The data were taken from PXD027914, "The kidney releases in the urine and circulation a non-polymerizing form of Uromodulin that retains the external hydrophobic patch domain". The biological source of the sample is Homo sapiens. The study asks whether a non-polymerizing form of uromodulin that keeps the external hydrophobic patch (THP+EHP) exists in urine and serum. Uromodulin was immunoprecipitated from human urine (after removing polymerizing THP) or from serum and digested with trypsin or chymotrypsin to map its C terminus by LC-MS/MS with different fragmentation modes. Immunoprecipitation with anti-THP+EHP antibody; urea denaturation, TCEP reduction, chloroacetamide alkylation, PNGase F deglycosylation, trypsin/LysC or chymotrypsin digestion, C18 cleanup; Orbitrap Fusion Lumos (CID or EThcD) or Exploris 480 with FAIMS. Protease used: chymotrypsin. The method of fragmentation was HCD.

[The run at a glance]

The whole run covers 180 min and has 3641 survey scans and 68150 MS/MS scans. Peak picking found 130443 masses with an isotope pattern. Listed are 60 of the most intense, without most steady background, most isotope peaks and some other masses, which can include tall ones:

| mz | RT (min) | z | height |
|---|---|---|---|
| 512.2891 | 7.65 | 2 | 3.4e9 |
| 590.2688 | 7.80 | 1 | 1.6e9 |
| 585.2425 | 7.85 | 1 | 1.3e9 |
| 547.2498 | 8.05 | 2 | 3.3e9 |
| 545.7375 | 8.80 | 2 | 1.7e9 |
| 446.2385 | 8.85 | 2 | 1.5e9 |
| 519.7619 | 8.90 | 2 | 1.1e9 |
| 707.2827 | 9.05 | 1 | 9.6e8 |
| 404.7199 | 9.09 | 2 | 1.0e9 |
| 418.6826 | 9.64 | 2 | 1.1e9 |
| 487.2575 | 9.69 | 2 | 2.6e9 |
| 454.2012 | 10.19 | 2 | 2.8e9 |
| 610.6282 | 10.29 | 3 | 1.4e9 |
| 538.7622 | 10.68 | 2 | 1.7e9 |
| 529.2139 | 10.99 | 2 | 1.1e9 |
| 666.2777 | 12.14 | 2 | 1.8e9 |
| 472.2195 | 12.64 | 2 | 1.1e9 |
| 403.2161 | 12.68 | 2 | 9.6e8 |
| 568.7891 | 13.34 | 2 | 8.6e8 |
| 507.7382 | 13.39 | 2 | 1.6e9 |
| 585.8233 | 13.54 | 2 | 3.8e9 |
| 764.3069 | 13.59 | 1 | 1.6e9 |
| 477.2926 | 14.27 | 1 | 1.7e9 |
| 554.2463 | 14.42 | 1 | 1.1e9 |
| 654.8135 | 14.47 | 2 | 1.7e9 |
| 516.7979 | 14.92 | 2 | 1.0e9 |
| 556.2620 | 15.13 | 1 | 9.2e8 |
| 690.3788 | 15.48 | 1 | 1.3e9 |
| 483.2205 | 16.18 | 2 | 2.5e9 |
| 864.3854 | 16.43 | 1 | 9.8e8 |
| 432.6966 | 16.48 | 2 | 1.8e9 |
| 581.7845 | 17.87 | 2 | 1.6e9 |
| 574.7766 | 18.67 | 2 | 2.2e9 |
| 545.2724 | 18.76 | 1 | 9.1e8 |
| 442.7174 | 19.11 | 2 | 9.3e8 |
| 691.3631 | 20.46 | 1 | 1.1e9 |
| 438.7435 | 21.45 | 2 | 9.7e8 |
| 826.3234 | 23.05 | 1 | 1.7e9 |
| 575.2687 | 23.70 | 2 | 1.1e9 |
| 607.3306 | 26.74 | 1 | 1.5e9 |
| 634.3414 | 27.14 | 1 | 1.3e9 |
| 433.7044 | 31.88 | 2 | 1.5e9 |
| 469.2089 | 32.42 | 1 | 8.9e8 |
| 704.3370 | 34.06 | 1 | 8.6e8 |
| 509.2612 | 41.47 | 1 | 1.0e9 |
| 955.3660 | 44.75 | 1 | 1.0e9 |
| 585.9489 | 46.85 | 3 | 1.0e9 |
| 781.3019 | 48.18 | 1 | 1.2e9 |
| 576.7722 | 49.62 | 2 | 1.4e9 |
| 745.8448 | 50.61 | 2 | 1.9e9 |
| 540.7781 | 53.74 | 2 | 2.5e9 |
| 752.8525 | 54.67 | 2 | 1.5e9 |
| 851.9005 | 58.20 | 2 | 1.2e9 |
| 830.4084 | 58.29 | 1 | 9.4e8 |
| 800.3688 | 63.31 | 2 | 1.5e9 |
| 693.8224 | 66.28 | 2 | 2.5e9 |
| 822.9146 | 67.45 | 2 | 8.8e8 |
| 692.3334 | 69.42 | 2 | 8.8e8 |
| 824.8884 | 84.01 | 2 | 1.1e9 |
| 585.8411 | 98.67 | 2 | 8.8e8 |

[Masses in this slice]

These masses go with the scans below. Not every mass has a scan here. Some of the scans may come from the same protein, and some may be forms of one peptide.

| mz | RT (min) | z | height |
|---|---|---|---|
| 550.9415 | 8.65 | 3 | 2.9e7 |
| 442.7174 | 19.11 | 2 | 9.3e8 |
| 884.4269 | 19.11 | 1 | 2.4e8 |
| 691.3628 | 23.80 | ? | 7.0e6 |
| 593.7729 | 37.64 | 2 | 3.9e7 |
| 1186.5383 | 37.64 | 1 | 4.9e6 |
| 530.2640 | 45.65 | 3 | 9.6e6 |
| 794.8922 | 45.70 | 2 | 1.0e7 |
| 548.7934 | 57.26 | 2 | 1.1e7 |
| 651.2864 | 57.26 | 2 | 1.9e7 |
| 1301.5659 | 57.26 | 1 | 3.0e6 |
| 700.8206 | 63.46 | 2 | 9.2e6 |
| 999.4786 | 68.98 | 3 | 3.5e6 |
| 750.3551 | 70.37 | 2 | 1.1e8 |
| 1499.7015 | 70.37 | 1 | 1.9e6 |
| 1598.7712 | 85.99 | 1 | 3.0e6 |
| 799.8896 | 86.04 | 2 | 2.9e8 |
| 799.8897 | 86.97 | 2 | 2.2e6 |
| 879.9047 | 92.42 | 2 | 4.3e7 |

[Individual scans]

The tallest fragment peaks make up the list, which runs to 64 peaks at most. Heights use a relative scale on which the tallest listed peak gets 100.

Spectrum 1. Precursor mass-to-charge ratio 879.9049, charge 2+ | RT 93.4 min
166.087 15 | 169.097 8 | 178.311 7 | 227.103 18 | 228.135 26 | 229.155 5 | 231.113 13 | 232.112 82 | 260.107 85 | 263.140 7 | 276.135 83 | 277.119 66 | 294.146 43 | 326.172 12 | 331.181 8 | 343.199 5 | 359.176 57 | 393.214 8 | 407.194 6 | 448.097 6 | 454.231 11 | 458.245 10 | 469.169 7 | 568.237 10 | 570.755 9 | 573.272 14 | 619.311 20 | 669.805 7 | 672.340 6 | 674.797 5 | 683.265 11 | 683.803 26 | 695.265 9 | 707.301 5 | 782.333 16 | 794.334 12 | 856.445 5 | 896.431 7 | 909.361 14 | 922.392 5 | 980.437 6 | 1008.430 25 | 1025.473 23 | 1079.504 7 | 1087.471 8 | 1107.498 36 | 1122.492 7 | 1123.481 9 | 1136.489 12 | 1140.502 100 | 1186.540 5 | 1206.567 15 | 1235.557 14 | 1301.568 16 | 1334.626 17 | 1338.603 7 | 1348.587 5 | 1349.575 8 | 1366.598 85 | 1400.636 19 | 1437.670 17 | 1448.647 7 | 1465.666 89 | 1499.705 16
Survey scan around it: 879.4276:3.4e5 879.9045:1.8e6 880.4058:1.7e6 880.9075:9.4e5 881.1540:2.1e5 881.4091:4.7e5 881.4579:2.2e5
Matched peaks: b10 at 1140.502, b13 at 1465.666, b12 at 1366.598, b2 at 260.107, y2-H2O at 276.135, a2 at 232.112, y2-NH3 at 277.119, b3 at 359.176, y2 at 294.146, b12++ at 683.803, int(VQ) at 228.135, b9 at 1025.473, y5 at 619.311, y12 at 1400.636, int(PE) at 227.103, a13 at 1437.670, y11 at 1301.568, y13 at 1499.705, y1 at 166.087, b5 at 573.272, int(PEV) at 326.172, int(PEVQ) at 454.231, b4 at 458.245, b10++ at 570.755, a3 at 331.181, y9 at 1087.471, y3 at 393.214, a12 at 1338.603, b8 at 896.431, b10-H2O at 1122.492, int(SHED) at 469.169, b6 at 672.340, b12-H2O++ at 674.797, b12-H2O at 1348.587, y10 at 1186.540
Shortlist:
1. C[+57.0215]VVVDVSHEDPEVQF | firm
Protein: Immunoglobulin heavy constant gamma 2 (IGHG2, P01859) (or a close relative)

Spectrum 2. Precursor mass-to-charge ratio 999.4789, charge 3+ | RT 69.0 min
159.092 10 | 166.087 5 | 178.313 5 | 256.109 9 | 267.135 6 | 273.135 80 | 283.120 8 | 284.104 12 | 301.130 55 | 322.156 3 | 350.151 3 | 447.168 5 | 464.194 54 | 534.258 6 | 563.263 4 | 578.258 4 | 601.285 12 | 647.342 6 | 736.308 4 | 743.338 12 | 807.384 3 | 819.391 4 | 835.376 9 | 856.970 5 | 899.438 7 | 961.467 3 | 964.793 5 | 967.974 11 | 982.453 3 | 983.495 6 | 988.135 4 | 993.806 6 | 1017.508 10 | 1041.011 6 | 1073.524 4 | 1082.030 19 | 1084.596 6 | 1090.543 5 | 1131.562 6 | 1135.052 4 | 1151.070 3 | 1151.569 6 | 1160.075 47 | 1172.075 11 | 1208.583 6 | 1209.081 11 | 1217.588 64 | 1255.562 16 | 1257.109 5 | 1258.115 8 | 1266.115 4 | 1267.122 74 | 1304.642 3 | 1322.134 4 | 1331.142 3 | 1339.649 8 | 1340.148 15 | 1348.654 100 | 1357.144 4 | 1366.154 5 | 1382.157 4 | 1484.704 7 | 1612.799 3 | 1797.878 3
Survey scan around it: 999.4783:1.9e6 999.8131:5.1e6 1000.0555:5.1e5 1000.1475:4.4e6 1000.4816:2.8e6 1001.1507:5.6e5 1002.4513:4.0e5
Matched peaks: y23++ at 1348.654, a2 at 273.135, y22++ at 1267.122, y21++ at 1217.588, b2 at 301.130, b3 at 464.194, y20++ at 1160.075, y18++ at 1082.030, y10 at 1255.562, y23-NH3++ at 1340.148, b2-NH3 at 284.104, y16++ at 967.974, y21-NH3++ at 1209.081, immonium W at 159.092, y17++ at 1017.508, b2-H2O at 283.120, y23-H2O++ at 1339.649, y22-H2O++ at 1258.115, y12 at 1484.704, y15++ at 899.438, prec-NH3+++ at 993.806, y2 at 267.135, y20-NH3++ at 1151.569, y21-H2O++ at 1208.583, y19++ at 1131.562, b3-NH3 at 447.168, y1 at 166.087, y18-NH3++ at 1073.524, b4 at 563.263, b23-NH3++ at 1357.144, b22++ at 1322.134, y15 at 1797.878, int(WY-CO) at 322.156, y13 at 1612.799, y20-H2O++ at 1151.070, y24+++ at 961.467, b14++ at 807.384, int(WY) at 350.151
Shortlist:
1. NWYVDGVEVHNAKTKPREEQFN[+0.9840]STF | tentative
2. NWYVDGVEVHNAKTKPREEQ[+0.9840]FNSTF | speculative
Localization is not certain.
Protein: Immunoglobulin heavy constant gamma 2 (IGHG2, P01859), if the peptide is right

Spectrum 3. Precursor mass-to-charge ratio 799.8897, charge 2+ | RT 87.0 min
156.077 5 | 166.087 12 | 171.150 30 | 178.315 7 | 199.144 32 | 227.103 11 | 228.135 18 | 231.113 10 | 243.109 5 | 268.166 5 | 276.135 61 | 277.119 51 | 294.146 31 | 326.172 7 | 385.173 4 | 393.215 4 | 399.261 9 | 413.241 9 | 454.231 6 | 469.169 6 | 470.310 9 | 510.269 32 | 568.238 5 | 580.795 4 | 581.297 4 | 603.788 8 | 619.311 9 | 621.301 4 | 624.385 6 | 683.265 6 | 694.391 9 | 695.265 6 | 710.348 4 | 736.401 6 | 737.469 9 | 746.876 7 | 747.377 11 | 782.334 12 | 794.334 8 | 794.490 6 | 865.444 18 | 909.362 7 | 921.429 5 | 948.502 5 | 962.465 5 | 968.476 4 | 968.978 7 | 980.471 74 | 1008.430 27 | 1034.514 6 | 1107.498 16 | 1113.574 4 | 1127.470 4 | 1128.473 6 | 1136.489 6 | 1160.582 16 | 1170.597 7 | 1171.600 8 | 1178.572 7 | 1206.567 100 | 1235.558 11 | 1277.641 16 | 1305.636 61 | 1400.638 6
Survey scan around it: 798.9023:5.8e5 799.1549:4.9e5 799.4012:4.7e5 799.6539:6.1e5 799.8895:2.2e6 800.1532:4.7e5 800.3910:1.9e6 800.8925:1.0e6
Against scan 1, this peptide measures about 160.03 Da lighter. Shared peaks include that scan's y1, y2, y3, y5 and y12. Shifted by that mass: that scan's b3 to 199.144 (b2 here), b5 to 413.241 (b4 here), b8 to 736.401 (b7 here), b9 to 865.444 (b8 here), b10 to 980.471 (b9 here).
Matched peaks: b11 at 1206.567, b9 at 980.471, b12 at 1305.636, y2-H2O at 276.135, y2-NH3 at 277.119, b2 at 199.144, y2 at 294.146, a2 at 171.150, int(VQ) at 228.135, b8 at 865.444, a12 at 1277.641, y1 at 166.087, int(PE) at 227.103, b4 at 413.241, y5 at 619.311, b11++ at 603.788, a11 at 1178.572, int(PEV) at 326.172, int(SHED) at 469.169, int(PEVQ) at 454.231, b7 at 736.401, y12 at 1400.638, b9-H2O at 962.465, y3 at 393.215
Shortlist:
1. VVVDVSHEDPEVQF | firm
Protein: Immunoglobulin heavy constant gamma 2 (IGHG2, P01859) (or a close relative)

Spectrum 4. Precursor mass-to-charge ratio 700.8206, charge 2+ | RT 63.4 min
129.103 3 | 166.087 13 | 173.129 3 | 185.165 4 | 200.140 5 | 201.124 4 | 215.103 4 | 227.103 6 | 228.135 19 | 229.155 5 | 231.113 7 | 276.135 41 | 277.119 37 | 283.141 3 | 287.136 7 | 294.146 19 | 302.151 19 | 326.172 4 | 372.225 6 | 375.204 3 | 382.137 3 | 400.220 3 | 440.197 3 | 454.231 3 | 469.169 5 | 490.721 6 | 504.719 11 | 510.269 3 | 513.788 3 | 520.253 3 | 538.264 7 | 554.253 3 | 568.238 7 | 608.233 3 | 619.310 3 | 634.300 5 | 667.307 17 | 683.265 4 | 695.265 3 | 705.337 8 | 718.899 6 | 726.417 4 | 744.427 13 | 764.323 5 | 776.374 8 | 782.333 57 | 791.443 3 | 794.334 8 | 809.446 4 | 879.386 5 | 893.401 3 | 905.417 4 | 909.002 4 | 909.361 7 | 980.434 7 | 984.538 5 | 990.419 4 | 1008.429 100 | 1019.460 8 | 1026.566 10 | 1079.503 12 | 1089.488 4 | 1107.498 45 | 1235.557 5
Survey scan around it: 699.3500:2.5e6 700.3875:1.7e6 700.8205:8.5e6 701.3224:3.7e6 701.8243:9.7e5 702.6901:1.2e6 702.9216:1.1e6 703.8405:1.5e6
Relative to scan 3, the neutral mass is about 198.14 Da lighter. Shared peaks include scan 3's y1, y2 and y5. Shifted by that mass: scan 3's b4 to 215.103 (b2 here), b7 to 538.264 (b5 here), b8 to 667.307 (b6 here), b9 to 782.333 (b7 here), b11 to 1008.429 (b9 here).
Matched peaks: b9 at 1008.429, b7 at 782.333, b10 at 1107.498, y2-H2O at 276.135, y2-NH3 at 277.119, int(VQ) at 228.135, y2 at 294.146, b6 at 667.307, y1 at 166.087, a10 at 1079.503, b9++ at 504.719, a9 at 980.434, b5 at 538.264, int(PE) at 227.103, b11 at 1235.557, b7-H2O at 764.323, b8 at 879.386, int(SHED) at 469.169, int(VQ-CO) at 200.140, b2 at 215.103, int(PEV) at 326.172, b9-H2O at 990.419, b10-H2O at 1089.488, a5 at 510.269, int(HED) at 382.137, y3-H2O at 375.204, b8++ at 440.197, y5 at 619.310, b5-H2O at 520.253, int(PEVQ) at 454.231, b10++ at 554.253
Shortlist:
1. VDVSHEDPEVQF | firm
Protein: Immunoglobulin heavy constant gamma 2 (IGHG2, P01859) (or a close relative)

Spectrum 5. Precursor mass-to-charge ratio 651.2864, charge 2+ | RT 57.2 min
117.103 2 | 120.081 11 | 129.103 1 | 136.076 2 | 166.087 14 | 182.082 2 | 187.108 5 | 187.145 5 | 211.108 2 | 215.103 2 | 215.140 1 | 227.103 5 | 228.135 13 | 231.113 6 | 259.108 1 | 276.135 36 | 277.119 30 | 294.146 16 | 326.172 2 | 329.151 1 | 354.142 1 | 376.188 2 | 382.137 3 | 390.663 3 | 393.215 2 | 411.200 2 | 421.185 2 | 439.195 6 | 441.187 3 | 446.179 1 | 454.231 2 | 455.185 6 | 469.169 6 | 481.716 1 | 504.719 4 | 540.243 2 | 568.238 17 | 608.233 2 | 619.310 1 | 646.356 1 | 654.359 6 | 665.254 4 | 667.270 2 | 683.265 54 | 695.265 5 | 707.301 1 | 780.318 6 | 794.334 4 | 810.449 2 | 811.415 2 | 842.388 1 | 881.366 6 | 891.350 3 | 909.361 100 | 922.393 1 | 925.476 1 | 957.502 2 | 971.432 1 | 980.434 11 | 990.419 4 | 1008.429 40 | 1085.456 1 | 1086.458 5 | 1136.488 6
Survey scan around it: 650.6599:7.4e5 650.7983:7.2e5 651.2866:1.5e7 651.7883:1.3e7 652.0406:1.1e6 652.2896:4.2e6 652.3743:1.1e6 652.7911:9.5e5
Compared with scan 4, the neutral mass is about 99.07 Da lighter. Shared peaks include scan 4's y1, y2 and y5. Shifted by that mass, divided by the ion's charge: that scan's b5 to 439.195 (b4 here), b6 to 568.238 (b5 here), b7 to 683.265 (b6 here), b8 to 780.318 (b7 here), b8++ to 390.663 (b7++ here).
Matched peaks: b8 at 909.361, b6 at 683.265, b9 at 1008.429, y2-H2O at 276.135, y2-NH3 at 277.119, b5 at 568.238, y2 at 294.146, y1 at 166.087, int(VQ) at 228.135, immonium F at 120.081, a9 at 980.434, b8++ at 455.185, b10 at 1136.488, a8 at 881.366, int(SHED) at 469.169, b7 at 780.318, b4 at 439.195, int(PE) at 227.103, a2 at 187.108, b6-H2O at 665.254, b9++ at 504.719, b9-H2O at 990.419, b8-H2O at 891.350, b7++ at 390.663, int(HED) at 382.137, b2 at 215.103, y3-NH3 at 376.188, int(PEV) at 326.172, b4-H2O at 421.185, a4 at 411.200, a5 at 540.243, int(PEVQ) at 454.231, y3 at 393.215, y5 at 619.310, b8-H2O++ at 446.179, int(SHE) at 354.142
Shortlist:
1. DVSHEDPEVQF | firm
Protein: Immunoglobulin heavy constant gamma 2 (IGHG2, P01859) (or a close relative)

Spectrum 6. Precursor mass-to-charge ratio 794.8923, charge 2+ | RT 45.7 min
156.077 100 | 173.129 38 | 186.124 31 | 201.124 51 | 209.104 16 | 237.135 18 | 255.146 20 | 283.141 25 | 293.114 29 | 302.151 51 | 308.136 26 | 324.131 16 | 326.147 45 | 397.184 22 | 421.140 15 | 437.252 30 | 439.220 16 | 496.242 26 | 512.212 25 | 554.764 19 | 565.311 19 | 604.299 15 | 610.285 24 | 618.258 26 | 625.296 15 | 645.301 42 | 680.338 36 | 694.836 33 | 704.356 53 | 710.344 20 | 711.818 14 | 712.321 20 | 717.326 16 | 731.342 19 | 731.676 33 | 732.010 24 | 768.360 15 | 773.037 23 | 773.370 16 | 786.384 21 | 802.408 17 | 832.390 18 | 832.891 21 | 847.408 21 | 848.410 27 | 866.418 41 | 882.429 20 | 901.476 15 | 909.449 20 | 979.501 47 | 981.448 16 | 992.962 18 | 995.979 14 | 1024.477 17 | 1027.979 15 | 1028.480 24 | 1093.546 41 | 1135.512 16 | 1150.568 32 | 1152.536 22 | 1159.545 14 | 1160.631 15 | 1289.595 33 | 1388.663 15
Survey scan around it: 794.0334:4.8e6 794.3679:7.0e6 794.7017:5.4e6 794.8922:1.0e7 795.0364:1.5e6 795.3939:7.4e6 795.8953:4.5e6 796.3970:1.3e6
Matched peaks: b12++ at 704.356, b2 at 201.124, b8 at 979.501, y10++ at 645.301, b7 at 866.418, b9 at 1093.546, a2 at 173.129, b6 at 680.338, y10 at 1289.595, y11++ at 694.836, b10 at 1150.568, int(GK) at 186.124, b4 at 437.252, y2-H2O at 293.114, b7-H2O at 848.410, y4 at 496.242, y5 at 610.285, y9 at 1152.536, prec-NH3++ at 786.384, y7 at 909.449, b5 at 565.311, int(VH) at 237.135, y8 at 1024.477, y9-NH3 at 1135.512, y3 at 439.220, y11 at 1388.663
Shortlist:
1. TVVHQDWLNGKEY | firm
Protein: Immunoglobulin heavy constant gamma 2 (IGHG2, P01859)

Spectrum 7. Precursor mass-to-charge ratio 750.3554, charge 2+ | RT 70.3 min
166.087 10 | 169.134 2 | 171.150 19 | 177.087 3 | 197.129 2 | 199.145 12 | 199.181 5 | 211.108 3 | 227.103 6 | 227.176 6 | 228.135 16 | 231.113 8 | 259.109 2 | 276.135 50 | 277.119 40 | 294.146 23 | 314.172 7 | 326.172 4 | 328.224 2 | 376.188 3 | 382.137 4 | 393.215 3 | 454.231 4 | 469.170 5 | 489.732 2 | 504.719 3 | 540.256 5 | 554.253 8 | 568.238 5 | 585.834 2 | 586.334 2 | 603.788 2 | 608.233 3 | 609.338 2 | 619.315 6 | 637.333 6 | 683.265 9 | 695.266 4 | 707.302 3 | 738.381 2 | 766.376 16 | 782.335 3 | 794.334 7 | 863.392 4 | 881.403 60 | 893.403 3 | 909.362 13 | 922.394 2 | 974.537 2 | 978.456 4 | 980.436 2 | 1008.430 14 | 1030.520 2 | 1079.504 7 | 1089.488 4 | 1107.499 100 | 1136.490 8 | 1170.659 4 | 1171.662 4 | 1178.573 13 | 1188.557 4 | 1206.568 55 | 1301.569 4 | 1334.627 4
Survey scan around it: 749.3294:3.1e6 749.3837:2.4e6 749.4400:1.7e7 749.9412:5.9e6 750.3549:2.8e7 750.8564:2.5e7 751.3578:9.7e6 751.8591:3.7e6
Against scan 3, the neutral mass is about 99.07 Da lighter. The peaks in common include that scan's b2, y1, y2, y3 and y5. Moved by the same mass: that scan's b4 to 314.172 (b3 here), b7 to 637.333 (b6 here), b8 to 766.376 (b7 here), b9 to 881.403 (b8 here), b11 to 1107.499 (b10 here).
Matched peaks: b10 at 1107.499, b8 at 881.403, b11 at 1206.568, y2-H2O at 276.135, y2-NH3 at 277.119, y2 at 294.146, a2 at 171.150, b7 at 766.376, int(VQ) at 228.135, a11 at 1178.573, b2 at 199.145, y1 at 166.087, b10++ at 554.253, b3 at 314.172, a10 at 1079.504, int(PE) at 227.103, b6 at 637.333, y5 at 619.315, int(SHED) at 469.170, int(PEV) at 326.172, b12 at 1334.627, b10-H2O at 1089.488, b11-H2O at 1188.557, b9 at 978.456, int(PEVQ) at 454.231, int(HED) at 382.137, y11 at 1301.569, y3 at 393.215, y3-NH3 at 376.188, b9++ at 489.732, a6 at 609.338, b11++ at 603.788, a7 at 738.381
Shortlist:
1. VVDVSHEDPEVQF | firm
Protein: Immunoglobulin heavy constant gamma 2 (IGHG2, P01859) (or a close relative)

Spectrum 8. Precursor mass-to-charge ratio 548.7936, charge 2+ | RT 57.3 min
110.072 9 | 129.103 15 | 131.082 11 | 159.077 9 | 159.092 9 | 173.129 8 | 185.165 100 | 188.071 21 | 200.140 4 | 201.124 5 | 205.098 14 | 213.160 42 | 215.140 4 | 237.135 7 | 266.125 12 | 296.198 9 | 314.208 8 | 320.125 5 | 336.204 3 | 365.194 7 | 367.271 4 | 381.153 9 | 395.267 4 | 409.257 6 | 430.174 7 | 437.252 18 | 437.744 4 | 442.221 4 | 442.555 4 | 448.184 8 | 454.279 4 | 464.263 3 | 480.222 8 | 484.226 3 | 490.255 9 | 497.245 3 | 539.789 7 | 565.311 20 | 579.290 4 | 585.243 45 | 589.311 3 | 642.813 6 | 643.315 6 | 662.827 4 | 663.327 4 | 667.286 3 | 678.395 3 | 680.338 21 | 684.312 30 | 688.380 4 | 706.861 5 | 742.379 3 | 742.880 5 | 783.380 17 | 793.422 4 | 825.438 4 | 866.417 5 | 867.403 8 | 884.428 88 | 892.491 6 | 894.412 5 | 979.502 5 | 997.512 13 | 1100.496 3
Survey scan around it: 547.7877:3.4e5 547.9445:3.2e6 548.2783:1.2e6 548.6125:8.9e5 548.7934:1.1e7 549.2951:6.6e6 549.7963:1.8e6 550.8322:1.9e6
Matched peaks: a2 at 185.165, y7 at 884.428, y4 at 585.243, b2 at 213.160, y5 at 684.312, int(TVVH) at 437.252, y6 at 783.380, y1 at 205.098, y8 at 997.512, int(HQ) at 266.125, b3-H2O at 296.198, int(HQD) at 381.153, immonium W at 159.092, y8-H2O++ at 490.255, immonium H at 110.072, int(TV-CO) at 173.129, y3 at 448.184, b3 at 314.208, y7-NH3 at 867.403, int(VHQD) at 480.222, int(VHQ) at 365.194, int(VH) at 237.135, prec-H2O++ at 539.789, y3-H2O at 430.174, b8 at 892.491, y7-H2O at 866.417, int(TV) at 201.124, y2 at 320.125, y8-H2O at 979.502, b4-H2O at 395.267, b8-H2O++ at 437.744, int(LT) at 215.140, int(VVH) at 336.204, y5-NH3 at 667.286, int(VVHQ) at 464.263
Shortlist:
1. VLTVVHQDW | firm
Protein: Immunoglobulin heavy constant gamma 2 (IGHG2, P01859)

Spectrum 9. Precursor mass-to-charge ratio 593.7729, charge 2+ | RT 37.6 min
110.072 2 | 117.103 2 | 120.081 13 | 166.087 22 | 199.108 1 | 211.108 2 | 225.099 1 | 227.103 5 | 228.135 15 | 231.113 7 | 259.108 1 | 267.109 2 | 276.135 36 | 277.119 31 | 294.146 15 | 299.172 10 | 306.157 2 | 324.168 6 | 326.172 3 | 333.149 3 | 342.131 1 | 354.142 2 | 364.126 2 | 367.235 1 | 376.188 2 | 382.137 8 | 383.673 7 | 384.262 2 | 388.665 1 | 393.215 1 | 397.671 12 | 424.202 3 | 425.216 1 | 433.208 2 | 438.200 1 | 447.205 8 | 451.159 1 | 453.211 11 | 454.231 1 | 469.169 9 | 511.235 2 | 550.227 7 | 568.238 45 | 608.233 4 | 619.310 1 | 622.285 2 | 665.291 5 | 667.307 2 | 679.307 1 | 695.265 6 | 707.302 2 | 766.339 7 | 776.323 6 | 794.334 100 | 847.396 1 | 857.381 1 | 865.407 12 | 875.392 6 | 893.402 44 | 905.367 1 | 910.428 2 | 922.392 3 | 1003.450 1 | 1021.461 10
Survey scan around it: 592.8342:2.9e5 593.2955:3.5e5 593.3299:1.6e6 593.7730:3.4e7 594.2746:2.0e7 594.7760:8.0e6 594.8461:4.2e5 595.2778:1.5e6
Against scan 5, the neutral mass is about 115.03 Da lighter. Shared peaks include that scan's y1, y2, y3 and y5. Moved by the same mass, divided by the ion's charge: scan 5's b4 to 324.168 (b3 here), b5 to 453.211 (b4 here), b6 to 568.238 (b5 here), b7 to 665.291 (b6 here), b7++ to 333.149 (b6++ here).
Matched peaks: b7 at 794.334, b5 at 568.238, b8 at 893.402, y2-H2O at 276.135, y2-NH3 at 277.119, y1 at 166.087, y2 at 294.146, int(VQ) at 228.135, immonium F at 120.081, b7++ at 397.671, a8 at 865.407, b4 at 453.211, b9 at 1021.461, int(SHED) at 469.169, int(HED) at 382.137, b8++ at 447.205, a7 at 766.339, b5-H2O at 550.227, b3 at 324.168, b8-H2O at 875.392, b7-H2O at 776.323, int(PE) at 227.103, b6 at 665.291, b6++ at 333.149, int(PEV) at 326.172, b3-H2O at 306.157, y3-NH3 at 376.188, b9++ at 511.235, int(SHE) at 354.142, int(HE) at 267.109, immonium H at 110.072, int(HED-H2O) at 364.126, a4 at 425.216, int(SH) at 225.099, y3 at 393.215, int(PEVQ) at 454.231, int(EDP) at 342.131, b8-H2O++ at 438.200, b7-H2O++ at 388.665, b9-H2O at 1003.450, y5 at 619.310, int(PE-CO) at 199.108
Shortlist:
1. VSHEDPEVQF | firm
Protein: Immunoglobulin heavy constant gamma 2 (IGHG2, P01859) (or a close relative)

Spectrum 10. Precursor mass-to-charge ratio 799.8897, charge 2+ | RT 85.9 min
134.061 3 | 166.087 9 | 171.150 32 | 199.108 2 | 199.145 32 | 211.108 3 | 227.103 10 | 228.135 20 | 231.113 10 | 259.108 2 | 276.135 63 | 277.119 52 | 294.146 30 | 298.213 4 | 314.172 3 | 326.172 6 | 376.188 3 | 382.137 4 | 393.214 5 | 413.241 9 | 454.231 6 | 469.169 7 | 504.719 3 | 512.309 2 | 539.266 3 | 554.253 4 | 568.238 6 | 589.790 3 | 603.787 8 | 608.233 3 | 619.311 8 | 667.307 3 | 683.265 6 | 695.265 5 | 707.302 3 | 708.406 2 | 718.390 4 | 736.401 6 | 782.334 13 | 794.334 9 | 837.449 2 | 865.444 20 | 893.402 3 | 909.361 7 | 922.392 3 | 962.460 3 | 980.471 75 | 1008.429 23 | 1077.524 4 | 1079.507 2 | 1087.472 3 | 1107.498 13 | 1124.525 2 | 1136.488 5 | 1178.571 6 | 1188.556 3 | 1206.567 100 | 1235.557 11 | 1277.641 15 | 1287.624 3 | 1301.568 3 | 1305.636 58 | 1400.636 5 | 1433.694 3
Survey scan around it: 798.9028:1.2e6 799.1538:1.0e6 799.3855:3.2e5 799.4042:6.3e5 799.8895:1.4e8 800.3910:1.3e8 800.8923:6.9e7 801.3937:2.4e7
The same precursor as scan 3. The peaks in common include scan 3's b11, b11++, b12, y1, y2, y3, y5 and y12.
Matched peaks: b11 at 1206.567, b9 at 980.471, y2-H2O at 276.135, b12 at 1305.636, y2-NH3 at 277.119, b2 at 199.145, a2 at 171.150, y2 at 294.146, b8 at 865.444, int(VQ) at 228.135, a12 at 1277.641, int(PE) at 227.103, y1 at 166.087, b4 at 413.241, y5 at 619.311, b11++ at 603.787, int(SHED) at 469.169, a11 at 1178.571, b7 at 736.401, int(PEV) at 326.172, int(PEVQ) at 454.231, y12 at 1400.636, y3 at 393.214, b7-H2O at 718.390, b3 at 298.213, b10 at 1077.524, int(HED) at 382.137, b9-H2O at 962.460, b11-H2O at 1188.556, b10++ at 539.266, int(VVD) at 314.172, b12-H2O at 1287.624, y9 at 1087.472, y11 at 1301.568, y3-NH3 at 376.188, b13 at 1433.694, a7 at 708.406, b5 at 512.309, int(PE-CO) at 199.108, a8 at 837.449
Shortlist:
1. VVVDVSHEDPEVQF | firm
Protein: Immunoglobulin heavy constant gamma 2 (IGHG2, P01859) (or a close relative)

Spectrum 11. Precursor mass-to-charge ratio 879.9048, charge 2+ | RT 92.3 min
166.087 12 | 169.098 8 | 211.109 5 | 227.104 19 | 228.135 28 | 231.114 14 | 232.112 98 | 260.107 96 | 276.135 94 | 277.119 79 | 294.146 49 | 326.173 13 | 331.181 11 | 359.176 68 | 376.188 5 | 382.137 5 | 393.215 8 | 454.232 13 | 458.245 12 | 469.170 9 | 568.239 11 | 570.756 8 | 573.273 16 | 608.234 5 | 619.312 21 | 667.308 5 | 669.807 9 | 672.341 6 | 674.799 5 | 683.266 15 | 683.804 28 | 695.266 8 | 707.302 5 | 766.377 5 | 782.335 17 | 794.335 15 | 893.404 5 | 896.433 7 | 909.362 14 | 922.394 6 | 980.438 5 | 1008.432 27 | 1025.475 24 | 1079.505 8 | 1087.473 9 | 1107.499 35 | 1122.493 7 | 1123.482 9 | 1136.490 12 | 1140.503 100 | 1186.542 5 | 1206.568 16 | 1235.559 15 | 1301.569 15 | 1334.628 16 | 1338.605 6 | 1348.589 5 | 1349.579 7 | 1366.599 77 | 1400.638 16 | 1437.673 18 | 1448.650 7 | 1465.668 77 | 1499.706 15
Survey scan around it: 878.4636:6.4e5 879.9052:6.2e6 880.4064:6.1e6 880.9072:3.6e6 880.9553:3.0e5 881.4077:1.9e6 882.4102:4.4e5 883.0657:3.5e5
Same precursor as scan 1. The peaks in common include scan 1's y2, y3, y5, y9, y10, y11, y12 and y13.
Matched peaks: b10 at 1140.503, a2 at 232.112, b2 at 260.107, y2-H2O at 276.135, y2-NH3 at 277.119, b12 at 1366.599, b13 at 1465.668, b3 at 359.176, y2 at 294.146, int(VQ) at 228.135, b12++ at 683.804, b9 at 1025.475, y5 at 619.312, int(PE) at 227.104, a13 at 1437.673, y12 at 1400.638, b5 at 573.273, y11 at 1301.569, y13 at 1499.706, int(PEV) at 326.173, int(PEVQ) at 454.232, b4 at 458.245, y1 at 166.087, a3 at 331.181, int(SHED) at 469.170, y9 at 1087.473, y3 at 393.215, b10++ at 570.756, b8 at 896.433, b10-H2O at 1122.493, b6 at 672.341, a12 at 1338.605, y10 at 1186.542, b12-H2O++ at 674.799, b12-H2O at 1348.589, y3-NH3 at 376.188, int(HED) at 382.137
Shortlist:
1. C[+57.0215]VVVDVSHEDPEVQF | firm
Protein: Immunoglobulin heavy constant gamma 2 (IGHG2, P01859) (or a close relative)

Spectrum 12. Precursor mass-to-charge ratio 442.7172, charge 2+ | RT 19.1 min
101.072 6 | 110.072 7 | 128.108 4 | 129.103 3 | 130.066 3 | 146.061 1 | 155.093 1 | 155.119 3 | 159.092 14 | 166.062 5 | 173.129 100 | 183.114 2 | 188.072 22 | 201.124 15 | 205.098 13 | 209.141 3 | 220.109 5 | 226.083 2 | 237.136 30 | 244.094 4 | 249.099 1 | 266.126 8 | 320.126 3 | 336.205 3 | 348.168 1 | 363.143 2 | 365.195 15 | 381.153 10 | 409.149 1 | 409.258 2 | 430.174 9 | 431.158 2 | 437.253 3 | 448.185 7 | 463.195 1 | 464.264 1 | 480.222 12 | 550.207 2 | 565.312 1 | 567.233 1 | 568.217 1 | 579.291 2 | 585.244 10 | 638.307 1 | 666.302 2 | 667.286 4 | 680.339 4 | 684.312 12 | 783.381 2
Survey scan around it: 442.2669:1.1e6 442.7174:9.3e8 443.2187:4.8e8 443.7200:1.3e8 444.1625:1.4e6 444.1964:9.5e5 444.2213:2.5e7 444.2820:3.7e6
Relative to scan 8, this peptide measures about 212.15 Da lighter. Recurring here: that scan's y1, y2, y3, y4, y5 and y6. Moved by the same mass: that scan's b8 to 680.339 (b6 here).
Matched peaks: a2 at 173.129, int(VH) at 237.136, int(VHQ) at 365.195, b2 at 201.124, immonium W at 159.092, y1 at 205.098, int(VHQD) at 480.222, y5 at 684.312, y4 at 585.244, int(HQD) at 381.153, y3-H2O at 430.174, int(HQ) at 266.126, immonium H at 110.072, y3 at 448.185, immonium Q at 101.072, int(QD) at 244.094, b6 at 680.339, y5-NH3 at 667.286, int(VH-CO) at 209.141, int(VVH) at 336.205, y2 at 320.126, b4 at 437.253, y3-NH3 at 431.158, y6 at 783.381, b2-H2O at 183.114, y5-H2O at 666.302, a4 at 409.258, int(VVHQ) at 464.264, b5 at 565.312, y4-NH3 at 568.217, y4-H2O at 567.233
Shortlist:
1. TVVHQDW | firm
Protein: Immunoglobulin heavy constant gamma 2 (IGHG2, P01859)

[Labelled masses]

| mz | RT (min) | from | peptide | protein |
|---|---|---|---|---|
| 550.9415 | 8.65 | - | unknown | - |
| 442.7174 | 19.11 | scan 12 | TVVHQDW | IGHG2 |
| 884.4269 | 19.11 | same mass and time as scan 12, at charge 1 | TVVHQDW | IGHG2 |
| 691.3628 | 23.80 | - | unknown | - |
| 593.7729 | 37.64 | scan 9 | VSHEDPEVQF | IGHG2 (or a close relative) |
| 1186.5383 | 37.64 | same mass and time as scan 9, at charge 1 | VSHEDPEVQF | IGHG2 (or a close relative) |
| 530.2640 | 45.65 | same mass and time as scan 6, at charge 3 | TVVHQDWLNGKEY | IGHG2 |
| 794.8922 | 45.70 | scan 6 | TVVHQDWLNGKEY | IGHG2 |
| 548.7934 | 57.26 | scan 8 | VLTVVHQDW | IGHG2 |
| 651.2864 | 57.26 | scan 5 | DVSHEDPEVQF | IGHG2 (or a close relative) |
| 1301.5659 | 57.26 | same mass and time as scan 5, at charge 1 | DVSHEDPEVQF | IGHG2 (or a close relative) |
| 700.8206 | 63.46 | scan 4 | VDVSHEDPEVQF | IGHG2 (or a close relative) |
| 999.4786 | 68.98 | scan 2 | NWYVDGVEVHNAKTKPREEQFN[+0.9840]STF (uncertain) | IGHG2, if the peptide is right |
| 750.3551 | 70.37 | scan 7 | VVDVSHEDPEVQF | IGHG2 (or a close relative) |
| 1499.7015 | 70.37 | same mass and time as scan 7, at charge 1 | VVDVSHEDPEVQF | IGHG2 (or a close relative) |
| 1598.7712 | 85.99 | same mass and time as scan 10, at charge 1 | VVVDVSHEDPEVQF | IGHG2 (or a close relative) |
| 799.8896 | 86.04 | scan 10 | VVVDVSHEDPEVQF | IGHG2 (or a close relative) |
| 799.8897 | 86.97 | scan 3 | VVVDVSHEDPEVQF | IGHG2 (or a close relative) |
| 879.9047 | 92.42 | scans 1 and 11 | C[+57.0215]VVVDVSHEDPEVQF | IGHG2 (or a close relative) |

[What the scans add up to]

- Scans 1, 3, 4, 5, 6, 7, 8, 9, 10, 11 and 12: 9 peptides of Immunoglobulin heavy constant gamma 2 (IGHG2, P01859). These scans cover residues 140-154 and 184-198 of its 395 residues. 6 of the peptides could also come from a close relative. Scan 2 may belong here too.